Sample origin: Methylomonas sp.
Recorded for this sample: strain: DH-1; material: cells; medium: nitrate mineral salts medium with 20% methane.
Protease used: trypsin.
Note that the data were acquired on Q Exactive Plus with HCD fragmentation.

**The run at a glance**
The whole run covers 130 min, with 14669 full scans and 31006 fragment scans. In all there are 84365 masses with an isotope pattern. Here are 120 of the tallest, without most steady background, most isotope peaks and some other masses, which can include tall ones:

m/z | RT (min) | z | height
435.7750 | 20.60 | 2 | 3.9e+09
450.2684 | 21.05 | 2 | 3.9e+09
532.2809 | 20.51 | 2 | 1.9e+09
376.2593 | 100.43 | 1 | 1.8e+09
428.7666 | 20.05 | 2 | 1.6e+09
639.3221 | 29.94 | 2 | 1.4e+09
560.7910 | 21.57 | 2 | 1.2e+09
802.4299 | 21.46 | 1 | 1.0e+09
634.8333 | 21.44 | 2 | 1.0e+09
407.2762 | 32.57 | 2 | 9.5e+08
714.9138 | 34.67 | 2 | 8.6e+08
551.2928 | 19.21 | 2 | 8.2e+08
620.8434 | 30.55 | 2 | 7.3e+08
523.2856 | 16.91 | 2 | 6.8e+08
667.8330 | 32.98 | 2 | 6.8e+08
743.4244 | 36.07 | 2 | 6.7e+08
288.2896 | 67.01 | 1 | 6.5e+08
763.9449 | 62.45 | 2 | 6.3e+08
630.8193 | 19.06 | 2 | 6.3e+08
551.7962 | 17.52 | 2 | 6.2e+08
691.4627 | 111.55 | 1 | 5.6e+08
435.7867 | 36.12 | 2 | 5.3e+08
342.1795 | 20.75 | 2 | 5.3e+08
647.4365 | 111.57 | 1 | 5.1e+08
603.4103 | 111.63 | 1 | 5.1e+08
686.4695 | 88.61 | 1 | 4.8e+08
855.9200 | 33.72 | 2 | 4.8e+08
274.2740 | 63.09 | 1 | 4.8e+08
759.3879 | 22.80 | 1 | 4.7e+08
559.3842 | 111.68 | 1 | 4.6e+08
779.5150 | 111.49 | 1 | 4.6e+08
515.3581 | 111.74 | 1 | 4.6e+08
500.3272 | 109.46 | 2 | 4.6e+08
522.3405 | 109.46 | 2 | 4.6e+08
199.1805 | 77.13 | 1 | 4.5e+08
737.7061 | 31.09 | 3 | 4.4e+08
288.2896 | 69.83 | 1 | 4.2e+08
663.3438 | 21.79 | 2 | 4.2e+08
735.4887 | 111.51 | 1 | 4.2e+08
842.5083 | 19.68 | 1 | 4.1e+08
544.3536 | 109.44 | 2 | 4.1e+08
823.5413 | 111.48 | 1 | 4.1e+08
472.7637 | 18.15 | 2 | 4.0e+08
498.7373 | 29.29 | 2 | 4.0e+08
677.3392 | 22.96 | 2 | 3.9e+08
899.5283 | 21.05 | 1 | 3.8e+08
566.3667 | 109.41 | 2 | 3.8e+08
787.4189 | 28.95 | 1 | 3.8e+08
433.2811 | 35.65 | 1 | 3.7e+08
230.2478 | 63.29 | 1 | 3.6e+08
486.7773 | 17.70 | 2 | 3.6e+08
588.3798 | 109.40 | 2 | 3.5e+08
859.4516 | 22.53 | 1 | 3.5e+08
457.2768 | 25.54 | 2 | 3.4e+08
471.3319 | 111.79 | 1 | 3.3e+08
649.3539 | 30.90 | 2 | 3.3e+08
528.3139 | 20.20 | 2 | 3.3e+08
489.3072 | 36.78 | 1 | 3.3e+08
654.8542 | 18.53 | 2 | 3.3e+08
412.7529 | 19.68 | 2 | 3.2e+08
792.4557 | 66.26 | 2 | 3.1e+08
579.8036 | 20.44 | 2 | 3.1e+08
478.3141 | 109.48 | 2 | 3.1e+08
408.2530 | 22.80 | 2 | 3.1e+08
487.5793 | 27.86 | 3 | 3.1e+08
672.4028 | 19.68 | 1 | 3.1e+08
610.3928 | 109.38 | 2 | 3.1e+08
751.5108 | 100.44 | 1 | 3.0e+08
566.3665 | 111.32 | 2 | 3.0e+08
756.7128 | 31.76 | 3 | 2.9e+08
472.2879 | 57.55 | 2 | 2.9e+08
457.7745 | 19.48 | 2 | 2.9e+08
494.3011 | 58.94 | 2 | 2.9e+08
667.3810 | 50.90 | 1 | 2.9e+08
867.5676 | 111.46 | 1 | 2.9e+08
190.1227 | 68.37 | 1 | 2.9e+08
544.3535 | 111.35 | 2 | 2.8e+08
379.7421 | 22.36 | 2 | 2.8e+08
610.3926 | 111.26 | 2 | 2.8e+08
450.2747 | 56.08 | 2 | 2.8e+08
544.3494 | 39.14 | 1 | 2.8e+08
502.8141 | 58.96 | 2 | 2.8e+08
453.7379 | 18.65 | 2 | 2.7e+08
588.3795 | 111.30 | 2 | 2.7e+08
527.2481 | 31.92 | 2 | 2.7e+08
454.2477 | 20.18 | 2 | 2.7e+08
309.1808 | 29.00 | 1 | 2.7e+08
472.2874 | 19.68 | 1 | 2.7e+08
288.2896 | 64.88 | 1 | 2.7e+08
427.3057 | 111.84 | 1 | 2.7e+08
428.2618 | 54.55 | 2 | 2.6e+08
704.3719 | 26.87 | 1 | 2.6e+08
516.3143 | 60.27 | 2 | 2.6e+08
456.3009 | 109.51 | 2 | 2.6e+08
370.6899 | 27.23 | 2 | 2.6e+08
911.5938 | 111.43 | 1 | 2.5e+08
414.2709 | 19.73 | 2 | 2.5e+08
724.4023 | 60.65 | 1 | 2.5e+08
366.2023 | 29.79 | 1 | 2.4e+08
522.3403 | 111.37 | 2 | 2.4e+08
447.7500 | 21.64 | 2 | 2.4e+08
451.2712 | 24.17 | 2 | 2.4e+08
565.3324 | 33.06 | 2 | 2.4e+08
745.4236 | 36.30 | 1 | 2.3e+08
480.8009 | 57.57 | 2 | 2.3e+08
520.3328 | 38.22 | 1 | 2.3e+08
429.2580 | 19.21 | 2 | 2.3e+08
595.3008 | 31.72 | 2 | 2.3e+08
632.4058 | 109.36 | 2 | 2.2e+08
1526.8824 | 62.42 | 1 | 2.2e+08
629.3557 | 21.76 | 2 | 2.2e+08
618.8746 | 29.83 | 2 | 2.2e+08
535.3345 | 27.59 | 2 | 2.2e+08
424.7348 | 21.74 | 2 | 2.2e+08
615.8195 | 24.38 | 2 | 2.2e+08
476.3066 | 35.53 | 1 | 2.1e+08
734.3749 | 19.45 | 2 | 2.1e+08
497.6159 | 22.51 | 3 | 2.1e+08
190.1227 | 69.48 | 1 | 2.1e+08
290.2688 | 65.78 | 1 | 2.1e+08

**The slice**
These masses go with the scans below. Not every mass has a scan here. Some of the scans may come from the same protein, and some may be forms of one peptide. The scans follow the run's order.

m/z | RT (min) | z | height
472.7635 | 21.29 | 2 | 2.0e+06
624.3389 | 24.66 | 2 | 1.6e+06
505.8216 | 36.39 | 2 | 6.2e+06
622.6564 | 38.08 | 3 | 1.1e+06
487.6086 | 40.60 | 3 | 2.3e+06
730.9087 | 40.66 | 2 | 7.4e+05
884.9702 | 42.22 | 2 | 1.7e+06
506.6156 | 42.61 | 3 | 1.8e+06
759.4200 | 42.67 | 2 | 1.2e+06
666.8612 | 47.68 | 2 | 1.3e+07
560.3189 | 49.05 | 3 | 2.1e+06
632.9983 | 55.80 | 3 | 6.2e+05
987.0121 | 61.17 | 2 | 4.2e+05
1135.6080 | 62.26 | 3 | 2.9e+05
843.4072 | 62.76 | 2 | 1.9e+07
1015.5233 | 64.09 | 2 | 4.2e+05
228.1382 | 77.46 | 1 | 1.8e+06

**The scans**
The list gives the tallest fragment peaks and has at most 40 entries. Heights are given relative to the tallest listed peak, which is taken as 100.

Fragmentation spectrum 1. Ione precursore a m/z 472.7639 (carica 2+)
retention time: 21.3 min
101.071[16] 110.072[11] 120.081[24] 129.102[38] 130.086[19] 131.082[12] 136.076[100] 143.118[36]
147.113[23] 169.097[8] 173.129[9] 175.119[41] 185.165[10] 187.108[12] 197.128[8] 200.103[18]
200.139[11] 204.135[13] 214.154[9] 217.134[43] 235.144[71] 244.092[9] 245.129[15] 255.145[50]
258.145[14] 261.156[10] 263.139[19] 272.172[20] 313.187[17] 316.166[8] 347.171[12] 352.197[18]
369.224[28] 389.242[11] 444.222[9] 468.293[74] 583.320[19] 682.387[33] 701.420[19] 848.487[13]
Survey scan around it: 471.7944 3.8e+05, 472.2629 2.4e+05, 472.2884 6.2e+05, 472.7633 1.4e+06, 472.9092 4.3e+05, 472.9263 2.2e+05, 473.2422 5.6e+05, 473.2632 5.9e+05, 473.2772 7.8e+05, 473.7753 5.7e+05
Hits:
1. YVVDVPPR, 99%
Source protein: Uncharacterized protein (A1356_06790, A0AA91DEN9, Methylomonas koyamae)
Peak assignments: 175.119 = y1, 272.172 = y2, 369.224 = y3, 468.293 = y4, 583.320 = y5, 682.387 = y6, 263.139 = b2, 255.145 = y2-NH3, 352.197 = y3-NH3, 245.129 = b2-H2O, 235.144 = a2, 197.128 = VP internal, 136.076 = Y immonium

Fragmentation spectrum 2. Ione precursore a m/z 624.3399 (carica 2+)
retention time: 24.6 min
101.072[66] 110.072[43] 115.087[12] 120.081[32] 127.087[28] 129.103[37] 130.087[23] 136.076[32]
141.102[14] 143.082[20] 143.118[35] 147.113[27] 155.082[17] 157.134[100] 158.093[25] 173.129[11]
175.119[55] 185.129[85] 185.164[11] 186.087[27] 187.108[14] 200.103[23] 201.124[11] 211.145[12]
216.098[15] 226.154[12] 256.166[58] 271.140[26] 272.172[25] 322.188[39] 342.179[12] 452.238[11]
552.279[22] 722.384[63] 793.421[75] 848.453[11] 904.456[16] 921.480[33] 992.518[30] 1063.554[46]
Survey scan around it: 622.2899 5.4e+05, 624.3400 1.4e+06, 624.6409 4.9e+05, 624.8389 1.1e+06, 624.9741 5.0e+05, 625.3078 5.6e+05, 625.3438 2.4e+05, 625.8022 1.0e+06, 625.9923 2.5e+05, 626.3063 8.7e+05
Hits:
1. AIAAQAGITEFR, 99%
Source protein: Copper-exporting P-type ATPase (copA, A0A291IM21, Methylomonas koyamae)
Peak assignments: 175.119 = y1, 322.188 = y2, 552.279 = y4, 722.384 = y6, 793.421 = y7, 921.480 = y8, 992.518 = y9, 1063.554 = y10, 185.129 = b2, 256.166 = b3, 158.093 = y1-NH3, 904.456 = y8-NH3, 452.238 = y8-H2O++, 157.134 = a2, 115.087 = AA-CO internal, 143.082 = AA internal, 200.103 = AQ internal, 271.140 = AAQ internal, 342.179 = AAQA internal, 101.072 = Q immonium, 120.081 = F immonium

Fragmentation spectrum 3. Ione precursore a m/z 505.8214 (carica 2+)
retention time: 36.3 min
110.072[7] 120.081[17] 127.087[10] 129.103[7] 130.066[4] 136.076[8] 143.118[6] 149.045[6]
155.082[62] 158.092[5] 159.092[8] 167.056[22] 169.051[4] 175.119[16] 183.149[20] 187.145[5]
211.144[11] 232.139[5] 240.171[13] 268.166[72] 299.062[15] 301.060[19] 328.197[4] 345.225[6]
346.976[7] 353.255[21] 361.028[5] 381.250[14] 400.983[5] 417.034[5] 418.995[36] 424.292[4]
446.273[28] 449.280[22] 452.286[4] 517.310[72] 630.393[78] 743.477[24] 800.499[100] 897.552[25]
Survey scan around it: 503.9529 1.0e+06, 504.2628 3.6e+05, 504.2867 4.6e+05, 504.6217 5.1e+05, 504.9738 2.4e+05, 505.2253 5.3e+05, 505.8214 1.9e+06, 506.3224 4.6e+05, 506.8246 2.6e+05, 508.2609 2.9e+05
Hits:
1. LPGLLATLGR, 99%
Source protein: MxaS protein (A1356_03190, A0AA91D8D1, Methylomonas koyamae)
Peak assignments: 175.119 = y1, 232.139 = y2, 345.225 = y3, 446.273 = y4, 517.310 = y5, 630.393 = y6, 743.477 = y7, 800.499 = y8, 897.552 = y9, 449.280 = y9++, 211.144 = b2, 268.166 = b3, 381.250 = b4, 158.092 = y1-NH3, 328.197 = y3-NH3, 183.149 = a2, 240.171 = a3, 353.255 = a4, 127.087 = PG-CO internal, 155.082 = PG internal, 452.286 = PGLLA internal

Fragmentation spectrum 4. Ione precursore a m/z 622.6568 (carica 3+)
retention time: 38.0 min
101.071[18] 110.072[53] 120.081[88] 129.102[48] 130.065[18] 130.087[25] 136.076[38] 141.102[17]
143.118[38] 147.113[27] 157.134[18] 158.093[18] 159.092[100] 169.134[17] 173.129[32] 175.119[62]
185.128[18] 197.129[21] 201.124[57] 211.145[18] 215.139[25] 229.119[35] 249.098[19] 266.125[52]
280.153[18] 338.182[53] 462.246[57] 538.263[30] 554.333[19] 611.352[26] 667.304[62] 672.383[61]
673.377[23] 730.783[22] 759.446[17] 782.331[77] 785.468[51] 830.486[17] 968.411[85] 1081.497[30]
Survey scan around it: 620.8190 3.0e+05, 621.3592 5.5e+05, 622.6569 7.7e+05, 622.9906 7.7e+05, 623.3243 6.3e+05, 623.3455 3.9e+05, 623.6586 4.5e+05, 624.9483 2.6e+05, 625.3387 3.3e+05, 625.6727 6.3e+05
Hits:
1. HQPVPLLIWDEAEYR, 99%
Source protein: MxaS protein (A1356_03190, A0AA91D8D1, Methylomonas koyamae)
Peak assignments: 175.119 = y1, 338.182 = y2, 538.263 = y4, 667.304 = y5, 782.331 = y6, 968.411 = y7, 1081.497 = y8, 266.125 = b2, 462.246 = b4, 280.153 = b5++, 672.383 = b6, 785.468 = b7, 158.093 = y1-NH3, 249.098 = b2-NH3, 169.134 = PV-CO internal, 197.129 = PV internal, 211.145 = PL internal, 101.071 = Q immonium, 110.072 = H immonium, 136.076 = Y immonium, 159.092 = W immonium

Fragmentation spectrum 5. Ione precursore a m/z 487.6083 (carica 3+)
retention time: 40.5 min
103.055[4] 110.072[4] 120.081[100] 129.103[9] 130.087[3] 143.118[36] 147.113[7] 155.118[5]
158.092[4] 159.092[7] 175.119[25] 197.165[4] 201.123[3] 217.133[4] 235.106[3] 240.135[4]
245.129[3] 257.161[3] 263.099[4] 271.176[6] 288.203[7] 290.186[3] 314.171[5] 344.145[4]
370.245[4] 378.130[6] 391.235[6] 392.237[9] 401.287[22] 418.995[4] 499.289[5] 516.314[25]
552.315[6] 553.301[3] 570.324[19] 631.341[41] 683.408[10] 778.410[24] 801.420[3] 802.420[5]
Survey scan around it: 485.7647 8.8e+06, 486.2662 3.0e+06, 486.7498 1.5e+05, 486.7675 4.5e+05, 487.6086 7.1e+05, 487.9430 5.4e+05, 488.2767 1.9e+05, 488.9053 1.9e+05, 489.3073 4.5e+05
Hits:
1. KQLEALFDDLLR, 99%
Source protein: Uncharacterized protein (A1356_06790, A0AA91DEN9, Methylomonas koyamae)
Peak assignments: 175.119 = y1, 288.203 = y2, 401.287 = y3, 516.314 = y4, 631.341 = y5, 778.410 = y6, 257.161 = b2, 370.245 = b3, 499.289 = b4, 570.324 = b5, 683.408 = b6, 158.092 = y1-NH3, 271.176 = y2-NH3, 240.135 = b2-NH3, 120.081 = b2-H2O++, 552.315 = b5-H2O, 553.301 = b5-NH3, 314.171 = LEA internal, 344.145 = DDL internal, 378.130 = FDD internal

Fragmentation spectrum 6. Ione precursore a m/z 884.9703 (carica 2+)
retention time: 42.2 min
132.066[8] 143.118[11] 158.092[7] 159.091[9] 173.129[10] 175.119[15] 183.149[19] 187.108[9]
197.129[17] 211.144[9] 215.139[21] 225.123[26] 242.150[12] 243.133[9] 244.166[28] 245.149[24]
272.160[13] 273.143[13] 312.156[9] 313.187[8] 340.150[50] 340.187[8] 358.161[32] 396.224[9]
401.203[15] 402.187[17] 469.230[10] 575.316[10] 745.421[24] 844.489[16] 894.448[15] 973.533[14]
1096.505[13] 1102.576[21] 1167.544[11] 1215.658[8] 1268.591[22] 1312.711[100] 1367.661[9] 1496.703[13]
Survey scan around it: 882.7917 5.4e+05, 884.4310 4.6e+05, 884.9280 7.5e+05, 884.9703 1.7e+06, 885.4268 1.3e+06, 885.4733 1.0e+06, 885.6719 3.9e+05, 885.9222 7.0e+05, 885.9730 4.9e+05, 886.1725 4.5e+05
Hits:
1. EIDVPIEEVGLGETLR, 99%
Source protein: Copper-exporting P-type ATPase (copA, A0A291IM21, Methylomonas koyamae)
Peak assignments: 175.119 = y1, 575.316 = y5, 745.421 = y7, 844.489 = y8, 973.533 = y9, 1102.576 = y10, 1215.658 = y11, 1312.711 = y12, 243.133 = b2, 358.161 = b3, 158.092 = y1-NH3, 225.123 = b2-H2O, 340.150 = b3-H2O, 215.139 = a2, 183.149 = PI-CO internal, 197.129 = VP internal, 211.144 = PI internal, 312.156 = DVP internal, 340.187 = PIE internal, 401.203 = LGET internal, 469.230 = PIEE internal

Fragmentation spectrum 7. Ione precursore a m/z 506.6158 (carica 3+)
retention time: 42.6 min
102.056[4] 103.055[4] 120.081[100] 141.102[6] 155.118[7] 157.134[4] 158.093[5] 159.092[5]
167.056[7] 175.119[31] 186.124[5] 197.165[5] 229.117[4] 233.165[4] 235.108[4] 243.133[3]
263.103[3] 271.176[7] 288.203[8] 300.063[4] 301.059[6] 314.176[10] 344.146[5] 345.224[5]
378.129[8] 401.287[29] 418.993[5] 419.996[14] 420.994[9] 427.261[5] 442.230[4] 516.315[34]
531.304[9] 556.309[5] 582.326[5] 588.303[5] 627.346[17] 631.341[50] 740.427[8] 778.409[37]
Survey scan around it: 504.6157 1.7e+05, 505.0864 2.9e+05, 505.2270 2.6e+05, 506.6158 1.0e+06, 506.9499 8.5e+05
Against scan 5, this peptide measures about 57.02 Da heavier. Recurring here: scan 5's y1, y2, y3, y4, y5 and y6. Moved by the same mass: scan 5's b4 to 556.309, b5 to 627.346, b6 to 740.427.
Hits:
1. [Carbamidomethyl]-KQLEALFDDLLR, 70%
2. K[Carbamidomethyl]QLEALFDDLLR, 5%
3. something unlisted, 25%
Too few site-determining ions to place the modification firmly.
Source protein: Uncharacterized protein (A1356_06790, A0AA91DEN9, Methylomonas koyamae), if the peptide is right
Peak assignments, assuming the first: 175.119 = y1, 288.203 = y2, 401.287 = y3, 516.315 = y4, 631.341 = y5, 778.409 = y6, 186.124 = b1, 556.309 = b4, 627.346 = b5, 314.176 = b5++, 740.427 = b6, 158.093 = y1-NH3, 271.176 = y2-NH3, 229.117 = DL internal, 235.108 = FD-CO internal, 243.133 = LE internal, 263.103 = FD internal, 344.146 = DDL internal, 378.129 = FDD internal, 442.230 = QLEA internal, 102.056 = E immonium, 120.081 = F immonium

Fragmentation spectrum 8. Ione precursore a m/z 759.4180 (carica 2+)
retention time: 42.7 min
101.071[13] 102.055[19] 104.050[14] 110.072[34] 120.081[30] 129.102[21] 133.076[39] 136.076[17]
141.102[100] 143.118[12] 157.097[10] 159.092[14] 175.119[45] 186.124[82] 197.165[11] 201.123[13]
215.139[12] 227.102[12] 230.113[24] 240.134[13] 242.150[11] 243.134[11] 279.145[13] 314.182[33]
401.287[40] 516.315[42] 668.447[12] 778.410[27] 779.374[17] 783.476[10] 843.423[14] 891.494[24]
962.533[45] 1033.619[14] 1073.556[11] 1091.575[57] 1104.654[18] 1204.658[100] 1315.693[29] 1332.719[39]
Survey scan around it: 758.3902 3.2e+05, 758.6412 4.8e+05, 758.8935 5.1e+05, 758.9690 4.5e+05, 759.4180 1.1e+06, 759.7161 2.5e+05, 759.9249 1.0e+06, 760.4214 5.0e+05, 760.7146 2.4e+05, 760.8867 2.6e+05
Relative to scan 5, this peptide measures about 57.02 Da heavier. Shared peaks include that scan's y1, y3, y4 and y6. Shifted by that mass: that scan's b2 to 314.182.
Hits:
1. [Carbamidomethyl]-KQLEALFDDLLR, 85%
2. K[Carbamidomethyl]QLEALFDDLLR, 5%
Too few site-determining ions to place the modification firmly.
Source protein: Uncharacterized protein (A1356_06790, A0AA91DEN9, Methylomonas koyamae)
Peak assignments, assuming the first: 175.119 = y1, 401.287 = y3, 516.315 = y4, 778.410 = y6, 891.494 = y7, 962.533 = y8, 1091.575 = y9, 1204.658 = y10, 1332.719 = y11, 186.124 = b1, 314.182 = b2, 1073.556 = y9-H2O, 1315.693 = y11-NH3, 215.139 = LE-CO internal, 242.150 = QL internal, 243.134 = LE internal, 101.071 = Q immonium, 102.055 = E immonium, 120.081 = F immonium

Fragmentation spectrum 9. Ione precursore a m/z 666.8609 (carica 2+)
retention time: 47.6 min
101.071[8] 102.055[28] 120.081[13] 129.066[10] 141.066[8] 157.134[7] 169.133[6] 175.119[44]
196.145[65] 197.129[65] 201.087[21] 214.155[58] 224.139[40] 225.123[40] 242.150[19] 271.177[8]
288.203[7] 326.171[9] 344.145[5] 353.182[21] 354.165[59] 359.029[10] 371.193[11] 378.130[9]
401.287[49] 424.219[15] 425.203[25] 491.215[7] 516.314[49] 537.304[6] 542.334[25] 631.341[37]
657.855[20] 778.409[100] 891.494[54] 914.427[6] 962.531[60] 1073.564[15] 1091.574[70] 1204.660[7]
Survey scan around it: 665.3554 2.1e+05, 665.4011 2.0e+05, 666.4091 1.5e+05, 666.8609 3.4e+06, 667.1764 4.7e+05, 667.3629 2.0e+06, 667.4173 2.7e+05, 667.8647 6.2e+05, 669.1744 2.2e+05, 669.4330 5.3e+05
Relative to scan 5, the neutral mass is about 128.10 Da lighter. Recurring here: that scan's y1, y2, y3, y4, y5 and y6. Shifted by that mass: that scan's b3 to 242.150 (b2 here), b4 to 371.193 (b3 here).
Hits:
1. QLEALFDDLLR, 99%
Source protein: Uncharacterized protein (A1356_06790, A0AA91DEN9, Methylomonas koyamae)
Peak assignments: 175.119 = y1, 288.203 = y2, 401.287 = y3, 516.314 = y4, 631.341 = y5, 778.409 = y6, 891.494 = y7, 962.531 = y8, 1091.574 = y9, 1204.660 = y10, 242.150 = b2, 371.193 = b3, 271.177 = y2-NH3, 1073.564 = y9-H2O, 224.139 = b2-H2O, 225.123 = b2-NH3, 353.182 = b3-H2O, 354.165 = b3-NH3, 424.219 = b4-H2O, 425.203 = b4-NH3, 537.304 = b5-H2O, 914.427 = b8-H2O, 101.071 = a1, 214.155 = a2, 657.855 = parent-H2O++, 201.087 = EA internal, 344.145 = DDL internal, 378.130 = FDD internal, 491.215 = LFDD internal, 102.055 = E immonium, 120.081 = F immonium

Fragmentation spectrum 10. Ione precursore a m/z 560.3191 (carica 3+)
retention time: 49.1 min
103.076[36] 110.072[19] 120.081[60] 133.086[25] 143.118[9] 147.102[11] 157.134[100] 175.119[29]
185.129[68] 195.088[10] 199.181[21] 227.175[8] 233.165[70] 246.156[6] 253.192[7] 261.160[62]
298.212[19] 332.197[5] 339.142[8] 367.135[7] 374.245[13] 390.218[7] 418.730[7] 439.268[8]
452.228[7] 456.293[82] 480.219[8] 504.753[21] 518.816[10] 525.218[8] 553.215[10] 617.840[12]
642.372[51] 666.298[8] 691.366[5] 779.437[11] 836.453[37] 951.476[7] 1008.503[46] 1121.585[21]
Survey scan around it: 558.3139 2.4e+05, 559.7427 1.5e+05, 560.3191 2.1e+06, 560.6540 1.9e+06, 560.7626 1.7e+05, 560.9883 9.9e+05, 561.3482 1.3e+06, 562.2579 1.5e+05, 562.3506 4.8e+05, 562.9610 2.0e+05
Hits:
1. ALLFLLGDGHWPLAR, 99%
Source protein: MxaS protein (A1356_03190, A0AA91D8D1, Methylomonas koyamae)
Peak assignments: 175.119 = y1, 246.156 = y2, 456.293 = y4, 642.372 = y5, 779.437 = y6, 390.218 = y6++, 836.453 = y7, 418.730 = y7++, 951.476 = y8, 1008.503 = y9, 504.753 = y9++, 1121.585 = y10, 617.840 = y11++, 691.366 = y12++, 185.129 = b2, 298.212 = b3, 439.268 = y4-NH3, 157.134 = a2, 195.088 = GH internal, 199.181 = LL-CO internal, 227.175 = LL internal, 233.165 = LF-CO internal, 261.160 = LF internal, 367.135 = GDGH internal, 374.245 = LLF internal, 110.072 = H immonium, 120.081 = F immonium

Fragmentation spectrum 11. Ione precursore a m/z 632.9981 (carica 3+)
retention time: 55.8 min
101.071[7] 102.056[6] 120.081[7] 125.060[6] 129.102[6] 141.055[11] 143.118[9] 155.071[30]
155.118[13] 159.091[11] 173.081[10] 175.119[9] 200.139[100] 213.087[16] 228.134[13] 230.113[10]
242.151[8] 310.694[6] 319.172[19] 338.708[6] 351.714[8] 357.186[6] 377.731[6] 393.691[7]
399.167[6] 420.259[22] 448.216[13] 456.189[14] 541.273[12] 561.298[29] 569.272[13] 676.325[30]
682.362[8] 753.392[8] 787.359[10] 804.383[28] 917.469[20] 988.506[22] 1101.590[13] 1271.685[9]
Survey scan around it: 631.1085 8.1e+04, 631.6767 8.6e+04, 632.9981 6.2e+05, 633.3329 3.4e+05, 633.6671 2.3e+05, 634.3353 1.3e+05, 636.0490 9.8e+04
Hits:
1. [Carbamidomethyl]-GLPDWGLLALQDLESGR, 70%
2. something unlisted, 30%
Source protein: MxaS protein (A1356_03190, A0AA91D8D1, Methylomonas koyamae), if the peptide is right
Peak assignments: 175.119 = y1, 319.172 = y3, 448.216 = y4, 561.298 = y5, 676.325 = y6, 804.383 = y7, 917.469 = y8, 988.506 = y9, 1101.590 = y10, 1271.685 = y12, 228.134 = b2, 787.359 = y7-NH3, 393.691 = y7-H2O++, 200.139 = a2, 213.087 = PD internal, 242.151 = LQ internal, 399.167 = PDW internal, 456.189 = PDWG internal, 569.272 = PDWGL internal, 101.071 = Q immonium, 102.056 = E immonium, 159.091 = W immonium

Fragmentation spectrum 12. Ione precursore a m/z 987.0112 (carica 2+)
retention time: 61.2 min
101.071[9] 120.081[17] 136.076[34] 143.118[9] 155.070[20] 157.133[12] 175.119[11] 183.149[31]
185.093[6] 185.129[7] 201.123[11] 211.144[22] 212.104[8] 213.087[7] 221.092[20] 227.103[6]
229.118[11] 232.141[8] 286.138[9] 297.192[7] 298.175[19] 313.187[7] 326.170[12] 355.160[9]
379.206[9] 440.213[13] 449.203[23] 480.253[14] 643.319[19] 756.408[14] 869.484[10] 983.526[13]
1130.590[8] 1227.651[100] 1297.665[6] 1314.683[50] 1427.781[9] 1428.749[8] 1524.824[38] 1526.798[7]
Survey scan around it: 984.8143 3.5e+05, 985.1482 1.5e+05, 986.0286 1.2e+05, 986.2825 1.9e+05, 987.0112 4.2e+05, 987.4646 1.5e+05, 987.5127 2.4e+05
Hits:
1. YGIDPLSPFNLLYTFGR, 99%
Source protein: phospholipase D (A1332_11785, A0A177M359, Methylomonas methanica)
Peak assignments: 175.119 = y1, 232.141 = y2, 379.206 = y3, 480.253 = y4, 643.319 = y5, 756.408 = y6, 869.484 = y7, 983.526 = y8, 1130.590 = y9, 1227.651 = y10, 1314.683 = y11, 1427.781 = y12, 1524.824 = y13, 221.092 = b2, 449.203 = b4, 1297.665 = y11-NH3, 183.149 = PL-CO internal, 185.093 = SP internal, 201.123 = LS internal, 211.144 = PL internal, 213.087 = DP internal, 229.118 = ID internal, 286.138 = GID internal, 298.175 = PLS internal, 326.170 = IDP internal, 120.081 = F immonium, 136.076 = Y immonium

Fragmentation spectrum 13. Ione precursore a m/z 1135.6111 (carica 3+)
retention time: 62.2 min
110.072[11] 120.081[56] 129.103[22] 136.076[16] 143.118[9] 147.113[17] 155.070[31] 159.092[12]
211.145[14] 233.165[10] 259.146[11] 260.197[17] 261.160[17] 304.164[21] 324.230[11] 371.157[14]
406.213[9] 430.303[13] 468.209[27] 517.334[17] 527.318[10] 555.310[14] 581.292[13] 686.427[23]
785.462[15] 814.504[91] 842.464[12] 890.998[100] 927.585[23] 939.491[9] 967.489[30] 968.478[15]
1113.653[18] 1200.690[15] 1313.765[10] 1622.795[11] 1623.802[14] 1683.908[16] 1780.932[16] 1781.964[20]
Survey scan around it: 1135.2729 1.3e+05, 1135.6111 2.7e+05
Hits:
1. VGFAGFGDGEKPLLYAPPGTDLSWLPSLSGLLK with an M+2 precursor, 90%
Source protein: MxaS protein (A1356_03190, A0AA91D8D1, Methylomonas koyamae)
Peak assignments: 147.113 = y1, 260.197 = y2, 430.303 = y4, 517.334 = y5, 814.504 = y8, 927.585 = y9, 1113.653 = y10, 1200.690 = y11, 1313.765 = y12, 1683.908 = y16, 842.464 = y16++, 890.998 = y17++, 304.164 = b3, 1622.795 = b16, 129.103 = a2, 211.145 = PL internal, 371.157 = PGTD internal, 468.209 = PPGTD internal, 555.310 = PSLSGL internal, 581.292 = PPGTDL internal, 120.081 = F immonium, 136.076 = Y immonium, 159.092 = W immonium, 1623.802 = b16 iso1

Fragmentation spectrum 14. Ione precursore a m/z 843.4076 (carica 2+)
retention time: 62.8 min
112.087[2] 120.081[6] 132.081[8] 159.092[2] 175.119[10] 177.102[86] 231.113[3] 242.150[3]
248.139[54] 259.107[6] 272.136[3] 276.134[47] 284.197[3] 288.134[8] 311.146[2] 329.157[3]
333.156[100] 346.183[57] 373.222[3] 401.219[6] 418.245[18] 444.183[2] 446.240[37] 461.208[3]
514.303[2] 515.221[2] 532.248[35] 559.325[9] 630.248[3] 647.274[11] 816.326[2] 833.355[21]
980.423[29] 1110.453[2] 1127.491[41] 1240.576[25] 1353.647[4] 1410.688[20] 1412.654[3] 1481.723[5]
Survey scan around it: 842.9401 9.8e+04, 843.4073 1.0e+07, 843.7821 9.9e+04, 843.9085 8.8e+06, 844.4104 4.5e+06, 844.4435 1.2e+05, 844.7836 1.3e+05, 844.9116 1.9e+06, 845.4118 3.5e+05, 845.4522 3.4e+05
Hits: unknown

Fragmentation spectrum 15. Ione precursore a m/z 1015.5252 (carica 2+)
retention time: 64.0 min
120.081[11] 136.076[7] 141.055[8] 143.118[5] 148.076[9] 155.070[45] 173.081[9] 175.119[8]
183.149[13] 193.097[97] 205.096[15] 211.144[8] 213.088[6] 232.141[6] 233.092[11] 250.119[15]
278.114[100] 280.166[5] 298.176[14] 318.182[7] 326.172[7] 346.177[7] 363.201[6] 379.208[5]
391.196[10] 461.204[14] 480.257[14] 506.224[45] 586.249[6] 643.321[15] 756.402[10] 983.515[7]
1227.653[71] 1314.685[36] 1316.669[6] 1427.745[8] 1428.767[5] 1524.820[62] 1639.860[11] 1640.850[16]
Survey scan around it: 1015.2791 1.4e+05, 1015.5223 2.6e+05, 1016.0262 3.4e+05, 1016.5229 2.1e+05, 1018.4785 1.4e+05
Against scan 12, this peptide measures about 57.03 Da heavier. Shared peaks include that scan's y2, y3, y4, y5, y6, y10, y11 and y13. Moved by the same mass: scan 12's b2 to 278.114, b4 to 506.224.
Hits:
1. [Carbamidomethyl]-YGIDPLSPFNLLYTFGR, 70%
2. something unlisted, 30%
Source protein: phospholipase D (A1332_11785, A0A177M359, Methylomonas methanica), if the peptide is right
Peak assignments: 175.119 = y1, 232.141 = y2, 379.208 = y3, 480.257 = y4, 643.321 = y5, 756.402 = y6, 1227.653 = y10, 1314.685 = y11, 1524.820 = y13, 1639.860 = y14, 278.114 = b2, 391.196 = b3, 506.224 = b4, 193.097 = a1, 250.119 = a2, 363.201 = a3, 183.149 = PL-CO internal, 205.096 = FG internal, 211.144 = PL internal, 213.088 = DP internal, 280.166 = PLS-H2O internal, 298.176 = PLS internal, 326.172 = IDP internal, 120.081 = F immonium, 136.076 = Y immonium, 1640.850 = y14 iso1

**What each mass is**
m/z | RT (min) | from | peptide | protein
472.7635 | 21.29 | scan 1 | YVVDVPPR | Uncharacterized protein (A0AA91DEN9)
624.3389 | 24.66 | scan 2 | AIAAQAGITEFR | copA
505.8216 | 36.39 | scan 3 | LPGLLATLGR | MxaS protein (A0AA91D8D1)
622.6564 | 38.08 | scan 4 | HQPVPLLIWDEAEYR | MxaS protein (A0AA91D8D1)
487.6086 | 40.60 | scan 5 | KQLEALFDDLLR | Uncharacterized protein (A0AA91DEN9)
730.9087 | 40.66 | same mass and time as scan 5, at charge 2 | KQLEALFDDLLR | Uncharacterized protein (A0AA91DEN9)
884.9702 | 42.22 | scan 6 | EIDVPIEEVGLGETLR | copA
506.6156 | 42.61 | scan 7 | [Carbamidomethyl]-KQLEALFDDLLR (uncertain) | Uncharacterized protein (A0AA91DEN9), if the peptide is right
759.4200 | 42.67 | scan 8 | [Carbamidomethyl]-KQLEALFDDLLR (site uncertain) | Uncharacterized protein (A0AA91DEN9)
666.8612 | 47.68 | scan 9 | QLEALFDDLLR | Uncharacterized protein (A0AA91DEN9)
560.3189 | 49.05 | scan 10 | ALLFLLGDGHWPLAR | MxaS protein (A0AA91D8D1)
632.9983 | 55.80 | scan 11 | [Carbamidomethyl]-GLPDWGLLALQDLESGR (uncertain) | MxaS protein (A0AA91D8D1), if the peptide is right
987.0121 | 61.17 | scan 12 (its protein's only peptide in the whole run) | YGIDPLSPFNLLYTFGR | phospholipase D (A0A177M359) (rests on one peptide)
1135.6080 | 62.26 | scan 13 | VGFAGFGDGEKPLLYAPPGTDLSWLPSLSGLLK with an M+2 precursor | MxaS protein (A0AA91D8D1)
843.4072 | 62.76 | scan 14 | unknown | -
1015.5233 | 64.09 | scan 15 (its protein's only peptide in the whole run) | [Carbamidomethyl]-YGIDPLSPFNLLYTFGR (uncertain) | phospholipase D (A0A177M359), if the peptide is right (rests on one peptide)
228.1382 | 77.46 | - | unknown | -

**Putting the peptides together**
- Scans 1, 5, 8 and 9: 3 peptides of Uncharacterized protein (A1356_06790, A0AA91DEN9, Methylomonas koyamae). These scans cover residues 12-23 and 54-61 of its 76 residues. Scan 7 may belong here too.
- Scans 2 and 6: 2 peptides of Copper-exporting P-type ATPase (copA, A0A291IM21, Methylomonas koyamae). These scans cover residues 247-262 and 598-609 of its 752 residues.
- Scans 3, 4, 10 and 13: 4 peptides of MxaS protein (A1356_03190, A0AA91D8D1, Methylomonas koyamae). These scans cover residues 116-148 and 171-210 of its 284 residues. Scan 11 may belong here too.